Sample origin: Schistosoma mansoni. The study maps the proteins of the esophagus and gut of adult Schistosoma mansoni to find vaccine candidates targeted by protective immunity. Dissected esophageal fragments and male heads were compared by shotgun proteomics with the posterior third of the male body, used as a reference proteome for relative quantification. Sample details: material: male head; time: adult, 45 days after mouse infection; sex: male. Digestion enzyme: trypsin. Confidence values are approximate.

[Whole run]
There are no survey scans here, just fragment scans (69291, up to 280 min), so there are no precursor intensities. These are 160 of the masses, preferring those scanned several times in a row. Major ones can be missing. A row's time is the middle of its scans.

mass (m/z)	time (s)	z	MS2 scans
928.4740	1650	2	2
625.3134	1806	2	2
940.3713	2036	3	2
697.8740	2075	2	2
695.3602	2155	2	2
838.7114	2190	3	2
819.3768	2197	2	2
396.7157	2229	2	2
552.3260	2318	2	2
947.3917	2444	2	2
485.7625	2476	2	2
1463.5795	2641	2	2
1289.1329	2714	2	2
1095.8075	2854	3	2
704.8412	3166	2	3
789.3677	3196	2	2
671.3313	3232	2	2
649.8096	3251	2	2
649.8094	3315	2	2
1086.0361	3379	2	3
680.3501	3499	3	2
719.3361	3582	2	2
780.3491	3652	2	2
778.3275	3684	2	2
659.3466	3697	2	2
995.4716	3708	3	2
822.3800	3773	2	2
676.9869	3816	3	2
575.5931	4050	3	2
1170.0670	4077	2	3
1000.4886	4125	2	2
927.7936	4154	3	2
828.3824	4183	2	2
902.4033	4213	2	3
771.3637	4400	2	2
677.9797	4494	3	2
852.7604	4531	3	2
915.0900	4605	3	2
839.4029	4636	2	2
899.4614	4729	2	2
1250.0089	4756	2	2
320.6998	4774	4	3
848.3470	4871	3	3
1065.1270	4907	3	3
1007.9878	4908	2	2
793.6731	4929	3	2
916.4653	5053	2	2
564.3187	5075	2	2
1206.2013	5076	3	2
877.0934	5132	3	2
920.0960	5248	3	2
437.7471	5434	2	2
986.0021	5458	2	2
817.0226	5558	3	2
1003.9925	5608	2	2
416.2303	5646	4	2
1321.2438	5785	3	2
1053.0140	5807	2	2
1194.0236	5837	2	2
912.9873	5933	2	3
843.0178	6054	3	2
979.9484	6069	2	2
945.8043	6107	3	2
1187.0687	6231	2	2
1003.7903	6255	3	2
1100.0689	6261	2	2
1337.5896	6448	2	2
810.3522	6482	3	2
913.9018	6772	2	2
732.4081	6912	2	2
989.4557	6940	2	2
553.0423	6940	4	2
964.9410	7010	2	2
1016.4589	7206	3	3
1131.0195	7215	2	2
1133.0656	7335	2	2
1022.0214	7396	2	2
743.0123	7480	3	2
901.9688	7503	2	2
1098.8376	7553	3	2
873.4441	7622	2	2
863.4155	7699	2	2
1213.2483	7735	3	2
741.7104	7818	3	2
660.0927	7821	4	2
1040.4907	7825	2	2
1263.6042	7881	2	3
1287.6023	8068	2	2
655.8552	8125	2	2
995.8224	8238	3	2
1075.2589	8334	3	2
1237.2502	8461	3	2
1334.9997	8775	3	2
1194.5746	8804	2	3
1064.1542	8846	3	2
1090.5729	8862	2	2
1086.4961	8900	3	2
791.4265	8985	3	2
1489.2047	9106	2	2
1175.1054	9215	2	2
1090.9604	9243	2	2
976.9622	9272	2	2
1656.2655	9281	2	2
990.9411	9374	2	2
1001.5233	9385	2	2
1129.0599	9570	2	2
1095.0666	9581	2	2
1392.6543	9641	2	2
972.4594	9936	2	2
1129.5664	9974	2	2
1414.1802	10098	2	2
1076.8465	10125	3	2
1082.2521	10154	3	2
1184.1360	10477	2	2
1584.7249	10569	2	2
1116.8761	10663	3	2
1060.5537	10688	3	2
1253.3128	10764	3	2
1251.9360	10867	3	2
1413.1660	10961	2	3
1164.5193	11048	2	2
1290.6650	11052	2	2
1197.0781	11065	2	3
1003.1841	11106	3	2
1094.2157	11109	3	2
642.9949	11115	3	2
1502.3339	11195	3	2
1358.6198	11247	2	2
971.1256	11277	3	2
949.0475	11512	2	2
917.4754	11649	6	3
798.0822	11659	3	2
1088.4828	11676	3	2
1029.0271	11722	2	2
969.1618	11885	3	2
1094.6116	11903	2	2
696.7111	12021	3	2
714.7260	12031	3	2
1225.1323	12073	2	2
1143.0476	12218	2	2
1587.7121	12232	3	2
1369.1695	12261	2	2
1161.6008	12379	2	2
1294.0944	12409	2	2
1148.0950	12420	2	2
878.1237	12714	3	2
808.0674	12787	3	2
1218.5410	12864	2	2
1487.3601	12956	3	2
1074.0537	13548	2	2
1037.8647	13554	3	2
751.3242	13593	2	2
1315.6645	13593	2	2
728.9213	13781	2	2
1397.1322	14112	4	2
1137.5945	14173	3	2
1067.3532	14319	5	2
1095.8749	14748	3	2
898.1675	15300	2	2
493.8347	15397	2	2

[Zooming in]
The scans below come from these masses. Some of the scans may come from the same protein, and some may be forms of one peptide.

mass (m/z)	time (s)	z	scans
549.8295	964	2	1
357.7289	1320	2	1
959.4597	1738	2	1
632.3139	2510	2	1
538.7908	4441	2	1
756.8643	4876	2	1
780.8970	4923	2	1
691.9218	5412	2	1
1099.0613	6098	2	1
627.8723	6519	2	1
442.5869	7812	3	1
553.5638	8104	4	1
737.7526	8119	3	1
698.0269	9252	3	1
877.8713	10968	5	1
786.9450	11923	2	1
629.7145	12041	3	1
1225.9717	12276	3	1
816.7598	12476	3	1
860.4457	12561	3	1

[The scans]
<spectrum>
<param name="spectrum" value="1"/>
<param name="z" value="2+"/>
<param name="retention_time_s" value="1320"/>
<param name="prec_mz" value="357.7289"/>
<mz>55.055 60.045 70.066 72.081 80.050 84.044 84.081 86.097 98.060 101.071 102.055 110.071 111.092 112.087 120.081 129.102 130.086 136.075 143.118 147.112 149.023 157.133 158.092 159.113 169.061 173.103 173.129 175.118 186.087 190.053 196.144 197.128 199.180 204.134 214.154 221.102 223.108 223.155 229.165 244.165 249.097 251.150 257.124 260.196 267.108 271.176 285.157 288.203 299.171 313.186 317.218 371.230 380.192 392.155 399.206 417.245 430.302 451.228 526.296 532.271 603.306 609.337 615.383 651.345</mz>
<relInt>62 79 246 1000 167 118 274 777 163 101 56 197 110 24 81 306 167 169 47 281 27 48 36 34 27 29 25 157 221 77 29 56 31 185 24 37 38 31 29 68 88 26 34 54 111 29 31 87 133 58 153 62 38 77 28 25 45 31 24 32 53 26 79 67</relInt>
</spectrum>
Best match: VGQILGK (confidence 98%)
From: Serine/threonine protein phosphatase 2a regulatory subunit A, putative (G4LUR0)
Labelled peaks:
72.08 imm V
86.10 imm L/I
129.10 a2
147.11 y1
84.08 imm K-NH3
186.09 int(GQ)
204.13 y2
130.09 y1-NH3
317.22 y3
299.17 int(GQI)
84.04 imm Q-NH3
101.07 imm Q
615.38 y6
430.30 y4
158.09 int(GQ-CO)
285.16 b3

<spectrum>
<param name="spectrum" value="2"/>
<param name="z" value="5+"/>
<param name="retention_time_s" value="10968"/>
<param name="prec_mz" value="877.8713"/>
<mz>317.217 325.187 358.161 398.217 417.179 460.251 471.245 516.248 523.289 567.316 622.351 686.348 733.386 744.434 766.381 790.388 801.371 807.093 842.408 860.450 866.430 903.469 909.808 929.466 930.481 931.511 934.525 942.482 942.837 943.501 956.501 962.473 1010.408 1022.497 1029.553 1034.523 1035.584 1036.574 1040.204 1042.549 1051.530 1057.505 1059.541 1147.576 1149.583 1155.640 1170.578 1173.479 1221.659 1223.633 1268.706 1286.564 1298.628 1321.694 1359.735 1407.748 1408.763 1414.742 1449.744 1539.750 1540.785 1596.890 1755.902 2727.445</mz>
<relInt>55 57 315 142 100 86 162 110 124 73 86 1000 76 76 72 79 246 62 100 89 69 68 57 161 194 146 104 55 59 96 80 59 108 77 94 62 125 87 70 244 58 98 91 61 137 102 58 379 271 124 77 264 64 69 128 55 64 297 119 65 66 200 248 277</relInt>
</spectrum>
Best match: YQLADHITDLQAAVKPQLAGQHLVDVYQILLKDPEGEVR via the M+1 peak (confidence 30%) or YQLADHITDLQAAVKPQ(+0.98)LAGQHLVDVYQILLKDPEGEVR (confidence 20%) or YQLADHITDLQAAVKPQLAGQ(+0.98)HLVDVYQILLKDPEGEVR (confidence 20%) or YQLADHITDLQAAVKPQLAGQHLVDVYQ(+0.98)ILLKDPEGEVR (confidence 15%)
From: Serine/threonine protein phosphatase 2a regulatory subunit A, putative (G4LUR0)
Labelled peaks, taking the likeliest candidate:
686.35 y6
1414.74 y25-NH3++
1755.90 y15-H2O
801.37 y7
1042.55 y9
929.47 y8
1155.64 y10
1057.51 b9
1029.55 y28+++
460.25 y4
1268.71 y11
1539.75 b14
1298.63 b11
1170.58 b10
1407.75 y38+++
942.48 b8

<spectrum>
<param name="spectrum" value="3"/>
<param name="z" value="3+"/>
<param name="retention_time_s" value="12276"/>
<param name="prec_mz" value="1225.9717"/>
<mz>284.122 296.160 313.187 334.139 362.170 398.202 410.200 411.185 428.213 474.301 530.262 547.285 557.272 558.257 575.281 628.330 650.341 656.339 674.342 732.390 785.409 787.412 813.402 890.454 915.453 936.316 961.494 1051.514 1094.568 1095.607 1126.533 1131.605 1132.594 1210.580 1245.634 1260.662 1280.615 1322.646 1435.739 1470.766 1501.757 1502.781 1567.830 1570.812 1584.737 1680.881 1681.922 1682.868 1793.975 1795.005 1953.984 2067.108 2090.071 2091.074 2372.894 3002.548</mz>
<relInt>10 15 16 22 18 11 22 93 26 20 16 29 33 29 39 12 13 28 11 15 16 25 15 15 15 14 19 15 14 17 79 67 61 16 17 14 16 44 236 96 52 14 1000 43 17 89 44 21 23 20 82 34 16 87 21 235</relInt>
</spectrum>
Best match: QLADFVPLVGGPEYVHC(+57.02)LLPPLEGLASAEETVVR (confidence 90%)
From: Serine/threonine protein phosphatase 2a regulatory subunit A, putative (G4LUR0)
Labelled peaks:
1567.83 y15
3002.55 y28
1470.77 y14
411.19 b4-NH3
2091.07 y19
1131.61 y11
1501.76 y28++
575.28 b5
557.27 b5-H2O
547.29 a5
558.26 b5-NH3
656.34 b6-H2O
428.21 b4
1793.98 y17
334.14 int(ADF)
410.20 b4-H2O
474.30 y4
961.49 y9
362.17 int(DFV)
313.19 b3
785.41 y7-H2O
890.45 y8
732.39 y6
296.16 b3-NH3
1094.57 b20-H2O++
1260.66 y12
674.34 b6
284.12 int(GPE)

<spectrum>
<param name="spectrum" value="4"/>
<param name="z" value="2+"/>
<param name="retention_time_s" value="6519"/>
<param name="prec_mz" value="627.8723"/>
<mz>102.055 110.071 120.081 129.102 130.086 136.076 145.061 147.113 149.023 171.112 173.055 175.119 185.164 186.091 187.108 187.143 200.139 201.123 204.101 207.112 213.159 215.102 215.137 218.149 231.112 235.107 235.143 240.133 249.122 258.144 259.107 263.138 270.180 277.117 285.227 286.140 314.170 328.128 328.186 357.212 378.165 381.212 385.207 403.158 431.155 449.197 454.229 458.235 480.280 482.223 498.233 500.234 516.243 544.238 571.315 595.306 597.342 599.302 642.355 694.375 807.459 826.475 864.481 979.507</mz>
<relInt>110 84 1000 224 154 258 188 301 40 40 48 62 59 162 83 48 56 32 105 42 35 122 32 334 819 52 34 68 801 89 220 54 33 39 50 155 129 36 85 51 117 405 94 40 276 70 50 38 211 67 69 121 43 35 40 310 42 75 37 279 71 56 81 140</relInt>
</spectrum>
Best match: LTTIALALGPER (confidence 90%)
From: Serine/threonine protein phosphatase 2a regulatory subunit A, putative (G4LUR0)
Labelled peaks:
102.06 imm E
175.12 y1
826.48 y8
187.14 a2
571.32 y5
458.24 y4
642.36 y6
215.14 b2

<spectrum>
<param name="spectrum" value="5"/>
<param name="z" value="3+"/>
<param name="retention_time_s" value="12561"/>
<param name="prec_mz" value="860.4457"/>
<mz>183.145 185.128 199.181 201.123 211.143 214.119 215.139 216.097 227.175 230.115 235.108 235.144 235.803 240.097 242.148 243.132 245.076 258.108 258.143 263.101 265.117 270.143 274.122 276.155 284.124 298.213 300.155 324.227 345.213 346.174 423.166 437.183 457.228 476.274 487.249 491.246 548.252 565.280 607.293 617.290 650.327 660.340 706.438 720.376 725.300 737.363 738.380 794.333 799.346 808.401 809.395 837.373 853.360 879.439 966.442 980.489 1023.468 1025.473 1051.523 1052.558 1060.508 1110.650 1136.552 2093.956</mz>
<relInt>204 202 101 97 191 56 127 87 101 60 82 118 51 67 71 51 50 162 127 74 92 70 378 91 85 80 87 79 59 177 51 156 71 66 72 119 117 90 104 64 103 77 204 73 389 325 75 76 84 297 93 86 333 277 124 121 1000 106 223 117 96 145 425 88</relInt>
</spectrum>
Best match: LAIIEYMPLLASQLGLQC(+57.02)FNER (confidence 90%)
From: Serine/threonine protein phosphatase 2a regulatory subunit A, putative (G4LUR0)
Labelled peaks:
1023.47 y8
1136.55 y9
725.30 y5
853.36 y6
185.13 b2
966.44 y7
298.21 b3
324.23 int(PLL)

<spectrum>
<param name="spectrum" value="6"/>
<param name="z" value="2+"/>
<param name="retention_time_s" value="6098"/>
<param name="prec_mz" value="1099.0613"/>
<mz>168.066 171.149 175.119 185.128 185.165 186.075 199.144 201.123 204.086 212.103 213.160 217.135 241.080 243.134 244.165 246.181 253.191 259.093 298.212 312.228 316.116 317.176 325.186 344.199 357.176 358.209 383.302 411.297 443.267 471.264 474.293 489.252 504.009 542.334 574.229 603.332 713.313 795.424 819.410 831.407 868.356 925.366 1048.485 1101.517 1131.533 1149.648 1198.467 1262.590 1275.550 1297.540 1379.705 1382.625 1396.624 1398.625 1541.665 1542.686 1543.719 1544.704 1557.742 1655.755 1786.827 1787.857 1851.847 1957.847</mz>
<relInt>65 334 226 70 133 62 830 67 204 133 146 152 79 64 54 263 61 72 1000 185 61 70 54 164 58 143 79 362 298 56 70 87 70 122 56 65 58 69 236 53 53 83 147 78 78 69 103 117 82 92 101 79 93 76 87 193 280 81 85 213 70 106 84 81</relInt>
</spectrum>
Best match: VVVIMIGSHNVNDSEEEVVK (confidence 99%)
From: Putative platelet-activating factor acetylhydrolase ib (A0A3Q0KHP9)
Labelled peaks:
298.21 b3
199.14 b2
411.30 b4
171.15 a2
443.27 int(VVIM)
246.18 y2
819.41 y7
1655.76 y15
1542.69 y14
312.23 int(VVI)
344.20 int(VIM)
1048.49 y9
213.16 int(VI)
185.17 int(VI-CO)
542.33 b5
241.08 int(EE-H2O)
383.30 a4
1398.63 y12
259.09 int(EE)
1786.83 y16
474.29 y4
1149.65 b11
603.33 y5

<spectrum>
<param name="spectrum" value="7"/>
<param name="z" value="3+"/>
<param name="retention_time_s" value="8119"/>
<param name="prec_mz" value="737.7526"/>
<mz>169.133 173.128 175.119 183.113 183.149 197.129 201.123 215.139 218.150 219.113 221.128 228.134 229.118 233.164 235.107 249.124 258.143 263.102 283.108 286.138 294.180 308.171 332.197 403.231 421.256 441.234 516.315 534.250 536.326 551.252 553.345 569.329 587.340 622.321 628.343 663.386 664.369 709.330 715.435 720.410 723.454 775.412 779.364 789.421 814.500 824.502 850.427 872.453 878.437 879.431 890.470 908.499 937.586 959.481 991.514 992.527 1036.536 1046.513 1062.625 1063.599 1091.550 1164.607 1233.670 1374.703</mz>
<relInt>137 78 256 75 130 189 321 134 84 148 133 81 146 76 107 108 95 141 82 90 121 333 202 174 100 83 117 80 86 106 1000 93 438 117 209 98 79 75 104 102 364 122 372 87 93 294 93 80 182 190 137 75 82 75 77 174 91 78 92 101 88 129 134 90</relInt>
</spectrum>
Best match: IGHLLDASTIQTFVKPTLEK (confidence 90%)
From: Serine/threonine protein phosphatase 2a regulatory subunit A, putative (G4LUR0)
Labelled peaks:
587.34 y5
308.17 b3
890.47 b9-H2O
1233.67 b12-NH3
715.44 y6
720.41 b7
421.26 b4
258.14 y2-H2O
814.50 y7
569.33 y5-H2O
1062.63 y9
789.42 b8-H2O
908.50 b9
Probable co-eluting peptide: LGEHNIDVLEGNEQFINAAK, charge 3, m/z 737.70; its peaks: y2 218.15, y4 403.23, y5 516.32, y6 663.39, b7 779.36, b8 878.44, y10 1091.55

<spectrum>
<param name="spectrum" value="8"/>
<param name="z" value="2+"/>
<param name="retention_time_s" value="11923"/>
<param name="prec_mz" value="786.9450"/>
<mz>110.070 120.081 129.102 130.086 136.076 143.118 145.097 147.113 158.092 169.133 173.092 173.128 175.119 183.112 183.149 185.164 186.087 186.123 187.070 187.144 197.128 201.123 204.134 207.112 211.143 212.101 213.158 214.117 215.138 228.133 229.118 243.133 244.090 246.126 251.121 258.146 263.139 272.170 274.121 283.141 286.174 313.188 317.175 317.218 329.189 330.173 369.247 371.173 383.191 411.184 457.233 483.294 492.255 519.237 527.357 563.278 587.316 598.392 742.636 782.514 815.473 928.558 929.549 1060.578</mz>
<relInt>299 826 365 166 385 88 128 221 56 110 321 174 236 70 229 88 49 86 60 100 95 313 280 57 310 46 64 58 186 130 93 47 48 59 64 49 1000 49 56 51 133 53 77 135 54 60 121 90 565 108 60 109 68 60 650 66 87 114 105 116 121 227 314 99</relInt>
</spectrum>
Best match: TALAGVMM(+15.99)ALAPLLGK (confidence 95%)
From: Serine/threonine protein phosphatase 2a regulatory subunit A, putative (G4LUR0)
Labelled peaks:
527.36 y5
129.10 y1-H2O
173.09 b2
929.55 y9
204.13 y2
147.11 y1
130.09 y1-NH3
317.22 y3
286.17 b3
228.13 int(AGV)
145.10 a2
782.51 y8
598.39 y6
186.12 y2-H2O
313.19 int(ALAG)

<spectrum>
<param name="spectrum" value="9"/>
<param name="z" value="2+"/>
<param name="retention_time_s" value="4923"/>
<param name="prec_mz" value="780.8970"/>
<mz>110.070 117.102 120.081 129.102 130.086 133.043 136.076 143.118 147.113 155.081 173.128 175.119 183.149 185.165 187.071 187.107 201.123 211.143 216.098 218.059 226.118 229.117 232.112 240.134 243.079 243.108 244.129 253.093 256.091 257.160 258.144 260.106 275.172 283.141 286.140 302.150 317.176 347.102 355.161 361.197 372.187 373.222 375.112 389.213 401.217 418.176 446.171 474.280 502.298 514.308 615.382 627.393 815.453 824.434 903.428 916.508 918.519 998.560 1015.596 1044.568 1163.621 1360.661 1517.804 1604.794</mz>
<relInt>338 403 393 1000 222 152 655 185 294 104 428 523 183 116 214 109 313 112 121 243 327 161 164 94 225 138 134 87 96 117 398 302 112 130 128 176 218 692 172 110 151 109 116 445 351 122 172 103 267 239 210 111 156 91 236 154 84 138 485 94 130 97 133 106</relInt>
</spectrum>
Best match: SISNDQTQNVLWR (confidence 85%)
From: Putative platelet-activating factor acetylhydrolase ib (A0A3Q0KHP9)
Labelled peaks:
175.12 y1
173.13 a2
201.12 b2
815.45 y6
916.51 y7
361.20 y2
474.28 y3
1360.66 y11
1044.57 y8

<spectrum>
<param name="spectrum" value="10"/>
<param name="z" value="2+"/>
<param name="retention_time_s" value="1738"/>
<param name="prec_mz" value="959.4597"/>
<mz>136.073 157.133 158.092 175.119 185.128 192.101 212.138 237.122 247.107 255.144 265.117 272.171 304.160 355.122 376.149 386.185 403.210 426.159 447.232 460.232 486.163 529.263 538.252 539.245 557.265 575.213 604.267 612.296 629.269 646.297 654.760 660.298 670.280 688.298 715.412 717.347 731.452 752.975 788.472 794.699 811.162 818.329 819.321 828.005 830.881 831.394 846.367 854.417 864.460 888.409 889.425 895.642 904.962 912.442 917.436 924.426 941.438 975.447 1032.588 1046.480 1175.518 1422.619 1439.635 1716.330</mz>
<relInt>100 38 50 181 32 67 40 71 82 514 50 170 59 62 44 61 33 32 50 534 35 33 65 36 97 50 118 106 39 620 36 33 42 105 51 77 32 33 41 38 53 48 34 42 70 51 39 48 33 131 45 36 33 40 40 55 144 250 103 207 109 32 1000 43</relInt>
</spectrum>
Best match: no confident match

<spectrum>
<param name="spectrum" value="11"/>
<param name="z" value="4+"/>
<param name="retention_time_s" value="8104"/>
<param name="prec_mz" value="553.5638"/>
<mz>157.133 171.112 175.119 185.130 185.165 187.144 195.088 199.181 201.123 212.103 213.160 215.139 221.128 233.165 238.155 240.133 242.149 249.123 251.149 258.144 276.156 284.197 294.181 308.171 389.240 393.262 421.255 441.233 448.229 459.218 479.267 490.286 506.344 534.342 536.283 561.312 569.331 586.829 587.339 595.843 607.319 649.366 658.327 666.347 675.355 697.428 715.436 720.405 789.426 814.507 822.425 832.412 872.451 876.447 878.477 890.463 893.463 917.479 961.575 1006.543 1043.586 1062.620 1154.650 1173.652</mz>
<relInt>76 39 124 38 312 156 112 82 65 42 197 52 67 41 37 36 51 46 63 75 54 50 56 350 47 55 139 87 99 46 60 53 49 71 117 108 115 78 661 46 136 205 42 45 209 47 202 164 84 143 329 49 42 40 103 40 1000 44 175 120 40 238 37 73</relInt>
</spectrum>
The same neutral mass as scan 7, at another charge and at about the same time. Shared peaks include scan 7's b3, b4, b7, y5, y6, y7 and y9.
Best match: IGHLLDASTIQTFVKPTLEK (confidence 99%)
From: Serine/threonine protein phosphatase 2a regulatory subunit A, putative (G4LUR0)
Labelled peaks:
587.34 y5
308.17 b3
1062.62 y9
649.37 b6
715.44 y6
961.58 y8
720.41 b7
187.14 int(TI-CO)
814.51 y7
421.26 b4
569.33 y5-H2O
195.09 int(GH)
441.23 int(PTLE)
789.43 b8-H2O
258.14 y2-H2O
1173.65 y10-NH3
534.34 b5
221.13 int(TF-CO)
251.15 int(HL)
393.26 a4
276.16 y2
490.29 y4
215.14 int(TI)
242.15 int(IQ)
506.34 a5
389.24 y3
697.43 y6-H2O
595.84 y10++
249.12 int(TF)
890.46 b9-H2O
171.11 b2

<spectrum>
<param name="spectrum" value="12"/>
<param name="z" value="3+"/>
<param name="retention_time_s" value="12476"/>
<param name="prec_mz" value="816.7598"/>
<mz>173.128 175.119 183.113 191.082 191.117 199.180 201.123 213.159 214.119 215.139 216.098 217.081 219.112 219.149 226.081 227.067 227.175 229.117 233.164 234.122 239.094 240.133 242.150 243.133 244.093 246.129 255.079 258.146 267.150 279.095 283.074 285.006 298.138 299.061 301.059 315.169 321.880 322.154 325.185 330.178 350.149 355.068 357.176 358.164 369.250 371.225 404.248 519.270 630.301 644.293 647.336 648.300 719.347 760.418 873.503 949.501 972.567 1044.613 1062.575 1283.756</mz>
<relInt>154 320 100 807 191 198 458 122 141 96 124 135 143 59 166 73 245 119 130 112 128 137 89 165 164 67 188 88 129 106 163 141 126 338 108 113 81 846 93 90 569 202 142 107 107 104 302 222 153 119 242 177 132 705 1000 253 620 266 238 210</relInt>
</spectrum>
Best match: unknown

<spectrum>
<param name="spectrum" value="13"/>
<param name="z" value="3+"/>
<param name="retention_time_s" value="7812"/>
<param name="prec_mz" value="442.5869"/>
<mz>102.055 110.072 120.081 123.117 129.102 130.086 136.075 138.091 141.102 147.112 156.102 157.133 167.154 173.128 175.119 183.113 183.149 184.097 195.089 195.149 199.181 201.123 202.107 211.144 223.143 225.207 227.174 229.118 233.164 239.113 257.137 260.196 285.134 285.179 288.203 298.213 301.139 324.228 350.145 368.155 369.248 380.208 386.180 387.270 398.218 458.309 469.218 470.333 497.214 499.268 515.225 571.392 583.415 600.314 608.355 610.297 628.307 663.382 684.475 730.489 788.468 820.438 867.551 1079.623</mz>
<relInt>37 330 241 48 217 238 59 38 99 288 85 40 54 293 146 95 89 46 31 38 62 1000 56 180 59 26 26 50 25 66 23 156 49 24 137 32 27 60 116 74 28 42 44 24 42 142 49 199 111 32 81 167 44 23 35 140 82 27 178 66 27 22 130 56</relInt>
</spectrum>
Best match: DLETHFLPLIK (confidence 99%)
From: Serine/threonine protein phosphatase 2a regulatory subunit A, putative (G4LUR0)
Labelled peaks:
201.12 a2
110.07 imm H
147.11 y1
120.08 imm F
130.09 y1-NH3
129.10 y1-H2O
470.33 y4
211.14 int(LP)
260.20 y2
867.55 y7
350.15 int(ETH-H2O)
183.15 int(LP-CO)
515.23 int(ETHF)
368.16 int(ETH)
730.49 y6
239.11 int(TH)
199.18 int(LI-CO)
324.23 int(LPL)
1079.62 y9-H2O
229.12 b2
285.13 int(HF)
386.18 int(THF)
583.42 y5
398.22 int(HFL)
102.06 imm E
499.27 int(THFL)
227.17 int(LI)

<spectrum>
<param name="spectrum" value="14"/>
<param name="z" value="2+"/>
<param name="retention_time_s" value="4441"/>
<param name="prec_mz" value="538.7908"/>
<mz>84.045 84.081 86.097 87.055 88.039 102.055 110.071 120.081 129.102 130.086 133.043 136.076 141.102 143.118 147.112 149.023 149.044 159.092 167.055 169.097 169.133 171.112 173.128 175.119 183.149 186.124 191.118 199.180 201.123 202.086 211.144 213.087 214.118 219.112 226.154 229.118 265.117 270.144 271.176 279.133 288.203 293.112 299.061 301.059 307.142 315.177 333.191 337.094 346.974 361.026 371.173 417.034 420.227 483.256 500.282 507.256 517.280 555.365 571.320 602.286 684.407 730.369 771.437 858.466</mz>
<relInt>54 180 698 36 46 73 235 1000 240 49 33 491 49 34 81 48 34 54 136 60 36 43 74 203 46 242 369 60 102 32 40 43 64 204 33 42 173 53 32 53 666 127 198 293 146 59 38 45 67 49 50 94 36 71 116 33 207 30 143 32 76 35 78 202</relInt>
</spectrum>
Best match: FASSLAPDIR (confidence 99%)
From: Serine/threonine protein phosphatase 2a regulatory subunit A, putative (G4LUR0)
Labelled peaks:
120.08 imm F
86.10 imm L/I
288.20 y2
191.12 a2
219.11 b2
175.12 y1
858.47 y8
571.32 y5
500.28 y4
201.12 int(SL)
771.44 y7
684.41 y6
173.13 int(SL-CO)
483.26 y4-NH3
169.10 int(AP)
141.10 int(AP-CO)
88.04 imm D
213.09 int(PD)
229.12 int(DI)
271.18 y2-NH3

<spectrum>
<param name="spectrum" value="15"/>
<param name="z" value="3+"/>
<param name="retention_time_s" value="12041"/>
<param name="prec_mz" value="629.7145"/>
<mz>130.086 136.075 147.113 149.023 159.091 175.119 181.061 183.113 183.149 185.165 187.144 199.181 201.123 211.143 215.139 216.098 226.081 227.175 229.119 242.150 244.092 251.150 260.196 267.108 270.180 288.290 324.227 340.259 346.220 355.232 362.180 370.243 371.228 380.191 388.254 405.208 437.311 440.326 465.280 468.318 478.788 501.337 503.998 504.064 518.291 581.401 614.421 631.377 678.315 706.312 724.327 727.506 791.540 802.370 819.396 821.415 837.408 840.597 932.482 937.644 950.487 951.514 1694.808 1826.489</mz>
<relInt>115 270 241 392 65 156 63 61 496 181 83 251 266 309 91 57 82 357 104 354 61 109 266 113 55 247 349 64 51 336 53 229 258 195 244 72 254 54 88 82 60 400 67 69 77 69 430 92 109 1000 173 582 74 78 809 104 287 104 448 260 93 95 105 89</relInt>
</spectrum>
Best match: ENTLEHLLPLLLIQLK (confidence 99%)
From: Serine/threonine protein phosphatase 2a regulatory subunit A, putative (G4LUR0)
Labelled peaks:
706.31 b6-H2O
819.40 b7-H2O
727.51 y6
183.15 int(LP-CO)
932.48 b8-H2O
614.42 y5
501.34 y4
227.18 int(LL)
242.15 int(IQ)
324.23 int(LLP)
355.23 int(LIQ)
211.14 int(LP)
837.41 b7
260.20 y2
937.64 y8
371.23 y3-NH3
437.31 int(LLPL)
199.18 int(LL-CO)
388.25 y3
147.11 y1
370.24 y3-H2O
380.19 int(LEH)
724.33 b6
130.09 y1-NH3
267.11 int(EH)
251.15 int(HL)
840.60 y7
950.49 b8
215.14 int(TL)
187.14 int(TL-CO)
226.08 b2-H2O
468.32 int(LLIQ)
340.26 int(LLL)
244.09 b2
216.10 a2
362.18 int(LEH-H2O)

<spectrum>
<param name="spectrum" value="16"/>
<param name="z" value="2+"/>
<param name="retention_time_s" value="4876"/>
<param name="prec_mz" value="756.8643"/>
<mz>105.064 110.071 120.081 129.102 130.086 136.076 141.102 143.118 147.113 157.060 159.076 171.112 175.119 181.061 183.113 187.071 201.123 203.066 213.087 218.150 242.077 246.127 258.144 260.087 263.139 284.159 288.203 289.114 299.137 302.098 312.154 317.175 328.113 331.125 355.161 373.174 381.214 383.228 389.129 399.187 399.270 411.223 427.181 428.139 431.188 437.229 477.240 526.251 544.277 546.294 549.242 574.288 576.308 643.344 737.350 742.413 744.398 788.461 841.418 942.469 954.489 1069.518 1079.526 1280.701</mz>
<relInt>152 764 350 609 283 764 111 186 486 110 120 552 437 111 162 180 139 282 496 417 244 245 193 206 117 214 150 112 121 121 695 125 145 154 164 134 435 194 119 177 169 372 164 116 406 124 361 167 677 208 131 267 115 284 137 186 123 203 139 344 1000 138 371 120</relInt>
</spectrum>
Best match: LGSDADPDVVYYAK (confidence 99%)
From: Serine/threonine protein phosphatase 2a regulatory subunit A, putative (G4LUR0)
Labelled peaks:
954.49 y8
136.08 imm Y
312.15 int(PDV)
544.28 y4
129.10 y1-H2O
171.11 b2
147.11 y1
381.21 y3
218.15 y2
411.22 int(PDVV)
643.34 y5
130.09 y1-NH3
574.29 int(PDVVY)
242.08 int(GSD-H2O)
260.09 int(GSD)
258.14 b3
143.12 a2
742.41 y6
427.18 int(DPDV)
355.16 b4-H2O
331.13 int(GSDA)
328.11 int(DPD)
201.12 y2-NH3
1069.52 y9
737.35 int(PDVVYY)
373.17 b4
302.10 int(DAD)
389.13 int(SDAD)

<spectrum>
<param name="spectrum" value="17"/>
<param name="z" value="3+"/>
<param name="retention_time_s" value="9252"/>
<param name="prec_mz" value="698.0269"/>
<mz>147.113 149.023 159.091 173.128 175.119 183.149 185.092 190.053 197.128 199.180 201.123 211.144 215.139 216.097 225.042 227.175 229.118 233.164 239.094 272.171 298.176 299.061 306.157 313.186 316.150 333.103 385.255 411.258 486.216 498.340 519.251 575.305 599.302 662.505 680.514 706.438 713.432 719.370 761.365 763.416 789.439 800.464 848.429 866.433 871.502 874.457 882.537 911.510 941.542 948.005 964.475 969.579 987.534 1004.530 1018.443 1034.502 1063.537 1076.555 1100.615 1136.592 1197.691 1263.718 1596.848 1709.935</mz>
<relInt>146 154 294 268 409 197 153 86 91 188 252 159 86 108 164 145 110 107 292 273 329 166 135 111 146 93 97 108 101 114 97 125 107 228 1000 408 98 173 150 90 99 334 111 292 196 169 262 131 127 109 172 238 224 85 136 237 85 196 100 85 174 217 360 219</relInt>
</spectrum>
Best match: KLMDQFGVDWASSQIIPR via the M+1 peak (confidence 90%)
From: Serine/threonine protein phosphatase 2a regulatory subunit A, putative (G4LUR0)
Labelled peaks:
175.12 y1
800.46 y7
159.09 imm W
272.17 y2
1034.50 b9
871.50 y8
498.34 y4
713.43 y6
385.26 y3

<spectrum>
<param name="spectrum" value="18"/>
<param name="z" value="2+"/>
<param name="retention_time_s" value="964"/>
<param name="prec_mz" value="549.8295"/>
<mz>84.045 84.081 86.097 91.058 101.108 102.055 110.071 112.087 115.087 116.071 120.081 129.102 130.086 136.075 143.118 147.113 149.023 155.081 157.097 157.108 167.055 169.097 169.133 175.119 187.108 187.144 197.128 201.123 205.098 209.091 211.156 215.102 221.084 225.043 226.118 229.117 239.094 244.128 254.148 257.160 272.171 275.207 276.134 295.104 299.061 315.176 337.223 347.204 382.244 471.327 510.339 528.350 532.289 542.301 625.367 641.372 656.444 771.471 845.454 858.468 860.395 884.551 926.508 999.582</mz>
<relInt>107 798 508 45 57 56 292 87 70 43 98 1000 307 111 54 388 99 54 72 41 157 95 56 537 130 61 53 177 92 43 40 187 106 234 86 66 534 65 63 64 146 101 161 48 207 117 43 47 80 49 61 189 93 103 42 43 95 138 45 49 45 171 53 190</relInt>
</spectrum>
Best match: VDLDKGPVKK (confidence 99%)
From: Smp_202980 (G4VLY5)
Labelled peaks:
129.10 y1-H2O
84.08 imm K-NH3
86.10 imm L/I
147.11 y1
130.09 y1-NH3
999.58 y9
528.35 y5
215.10 b2
884.55 y8
771.47 y7
187.11 a2
275.21 y2
656.44 y6
382.24 int(KGPV)
254.15 int(GPV)
101.11 imm K
471.33 y4

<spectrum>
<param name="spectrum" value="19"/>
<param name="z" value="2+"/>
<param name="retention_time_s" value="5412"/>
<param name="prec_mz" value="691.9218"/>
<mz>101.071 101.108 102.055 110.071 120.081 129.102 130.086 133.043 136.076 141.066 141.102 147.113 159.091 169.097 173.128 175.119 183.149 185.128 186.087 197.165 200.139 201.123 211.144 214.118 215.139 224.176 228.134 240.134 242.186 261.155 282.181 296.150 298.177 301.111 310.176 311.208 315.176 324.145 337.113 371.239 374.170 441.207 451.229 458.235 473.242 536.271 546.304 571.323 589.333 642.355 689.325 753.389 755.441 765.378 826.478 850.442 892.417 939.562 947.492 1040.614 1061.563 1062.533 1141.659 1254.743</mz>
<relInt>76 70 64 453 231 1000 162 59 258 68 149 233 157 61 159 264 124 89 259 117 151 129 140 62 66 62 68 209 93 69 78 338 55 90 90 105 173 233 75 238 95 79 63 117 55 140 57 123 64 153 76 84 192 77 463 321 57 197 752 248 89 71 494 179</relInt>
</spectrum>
Compared with scan 4, the neutral mass is about 128.10 Da heavier. Shared peaks include that scan's y1, y4, y5, y6 and y8.
Best match: KLTTIALALGPER (confidence 99%)
From: Serine/threonine protein phosphatase 2a regulatory subunit A, putative (G4LUR0)
Labelled peaks:
1141.66 y11
826.48 y8
175.12 y1
1040.61 y10
939.56 y9
755.44 y7
1254.74 y12
642.36 y6
571.32 y5
458.24 y4
242.19 b2
441.21 y4-NH3
101.11 a1
102.06 imm E
224.18 b2-H2O

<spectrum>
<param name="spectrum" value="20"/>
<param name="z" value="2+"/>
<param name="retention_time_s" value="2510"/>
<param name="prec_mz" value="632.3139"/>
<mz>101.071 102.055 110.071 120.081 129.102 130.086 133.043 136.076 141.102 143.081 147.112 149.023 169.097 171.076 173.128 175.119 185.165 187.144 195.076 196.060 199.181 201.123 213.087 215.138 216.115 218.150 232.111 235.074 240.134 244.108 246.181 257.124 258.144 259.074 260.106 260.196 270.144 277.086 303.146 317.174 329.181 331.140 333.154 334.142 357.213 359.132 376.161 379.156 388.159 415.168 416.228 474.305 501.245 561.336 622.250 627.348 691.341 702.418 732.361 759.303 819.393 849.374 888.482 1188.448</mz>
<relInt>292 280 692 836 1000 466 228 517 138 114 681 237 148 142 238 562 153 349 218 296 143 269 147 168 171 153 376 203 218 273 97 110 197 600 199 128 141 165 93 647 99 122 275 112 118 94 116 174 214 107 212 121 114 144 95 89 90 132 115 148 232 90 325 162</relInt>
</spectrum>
Best match: EM(+15.99)VGETNLQVK (confidence 99%)
From: Serine/threonine protein phosphatase 2a regulatory subunit A, putative (G4LUR0)
Labelled peaks:
129.10 y1-H2O
147.11 y1
259.07 b2-H2O
130.09 y1-NH3
888.48 y8
101.07 imm Q
102.06 a1
416.23 y7++
277.09 b2
759.30 b7-H2O
213.09 b2-CH4SO
702.42 y6
357.21 y3-NH3
415.17 b4-H2O
329.18 int(TNL)
246.18 y2

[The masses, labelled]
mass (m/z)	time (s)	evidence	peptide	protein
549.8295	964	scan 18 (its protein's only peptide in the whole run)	VDLDKGPVKK	Smp_202980 (G4VLY5) (rests on one peptide)
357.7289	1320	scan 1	VGQILGK	Serine/threonine protein phosphatase 2a regulatory subunit A, putative (G4LUR0)
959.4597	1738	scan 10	not assigned	-
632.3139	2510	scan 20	EM(+15.99)VGETNLQVK	Serine/threonine protein phosphatase 2a regulatory subunit A, putative (G4LUR0)
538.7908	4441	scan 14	FASSLAPDIR	Serine/threonine protein phosphatase 2a regulatory subunit A, putative (G4LUR0)
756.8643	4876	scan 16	LGSDADPDVVYYAK	Serine/threonine protein phosphatase 2a regulatory subunit A, putative (G4LUR0)
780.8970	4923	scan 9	SISNDQTQNVLWR	Putative platelet-activating factor acetylhydrolase ib (A0A3Q0KHP9)
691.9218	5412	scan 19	KLTTIALALGPER	Serine/threonine protein phosphatase 2a regulatory subunit A, putative (G4LUR0)
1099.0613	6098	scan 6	VVVIMIGSHNVNDSEEEVVK	Putative platelet-activating factor acetylhydrolase ib (A0A3Q0KHP9)
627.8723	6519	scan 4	LTTIALALGPER	Serine/threonine protein phosphatase 2a regulatory subunit A, putative (G4LUR0)
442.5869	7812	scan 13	DLETHFLPLIK	Serine/threonine protein phosphatase 2a regulatory subunit A, putative (G4LUR0)
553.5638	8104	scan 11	IGHLLDASTIQTFVKPTLEK	Serine/threonine protein phosphatase 2a regulatory subunit A, putative (G4LUR0)
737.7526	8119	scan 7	IGHLLDASTIQTFVKPTLEK	Serine/threonine protein phosphatase 2a regulatory subunit A, putative (G4LUR0)
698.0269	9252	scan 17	KLMDQFGVDWASSQIIPR via the M+1 peak	Serine/threonine protein phosphatase 2a regulatory subunit A, putative (G4LUR0)
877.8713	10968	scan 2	YQLADHITDLQAAVKPQLAGQHLVDVYQILLKDPEGEVR via the M+1 peak (modification uncertain)	Serine/threonine protein phosphatase 2a regulatory subunit A, putative (G4LUR0)
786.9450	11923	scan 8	TALAGVMM(+15.99)ALAPLLGK	Serine/threonine protein phosphatase 2a regulatory subunit A, putative (G4LUR0)
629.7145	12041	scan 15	ENTLEHLLPLLLIQLK	Serine/threonine protein phosphatase 2a regulatory subunit A, putative (G4LUR0)
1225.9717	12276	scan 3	QLADFVPLVGGPEYVHC(+57.02)LLPPLEGLASAEETVVR	Serine/threonine protein phosphatase 2a regulatory subunit A, putative (G4LUR0)
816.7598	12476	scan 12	not assigned	-
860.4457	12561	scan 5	LAIIEYMPLLASQLGLQC(+57.02)FNER	Serine/threonine protein phosphatase 2a regulatory subunit A, putative (G4LUR0)

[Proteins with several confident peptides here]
- Scans 1, 2, 3, 4, 5, 7, 8, 11, 13, 14, 15, 16, 17, 19 and 20: 14 peptides of Serine/threonine protein phosphatase 2a regulatory subunit A, putative (G4LUR0). These scans cover residues 34-46, 72-105, 123-133, 262-300, 310-319, 333-375, 422-443, 469-486 and 543-583 of its 594 residues.
- Scans 6 and 9: 2 peptides of Putative platelet-activating factor acetylhydrolase ib (A0A3Q0KHP9). These scans cover residues 66-78 and 91-110 of its 228 residues.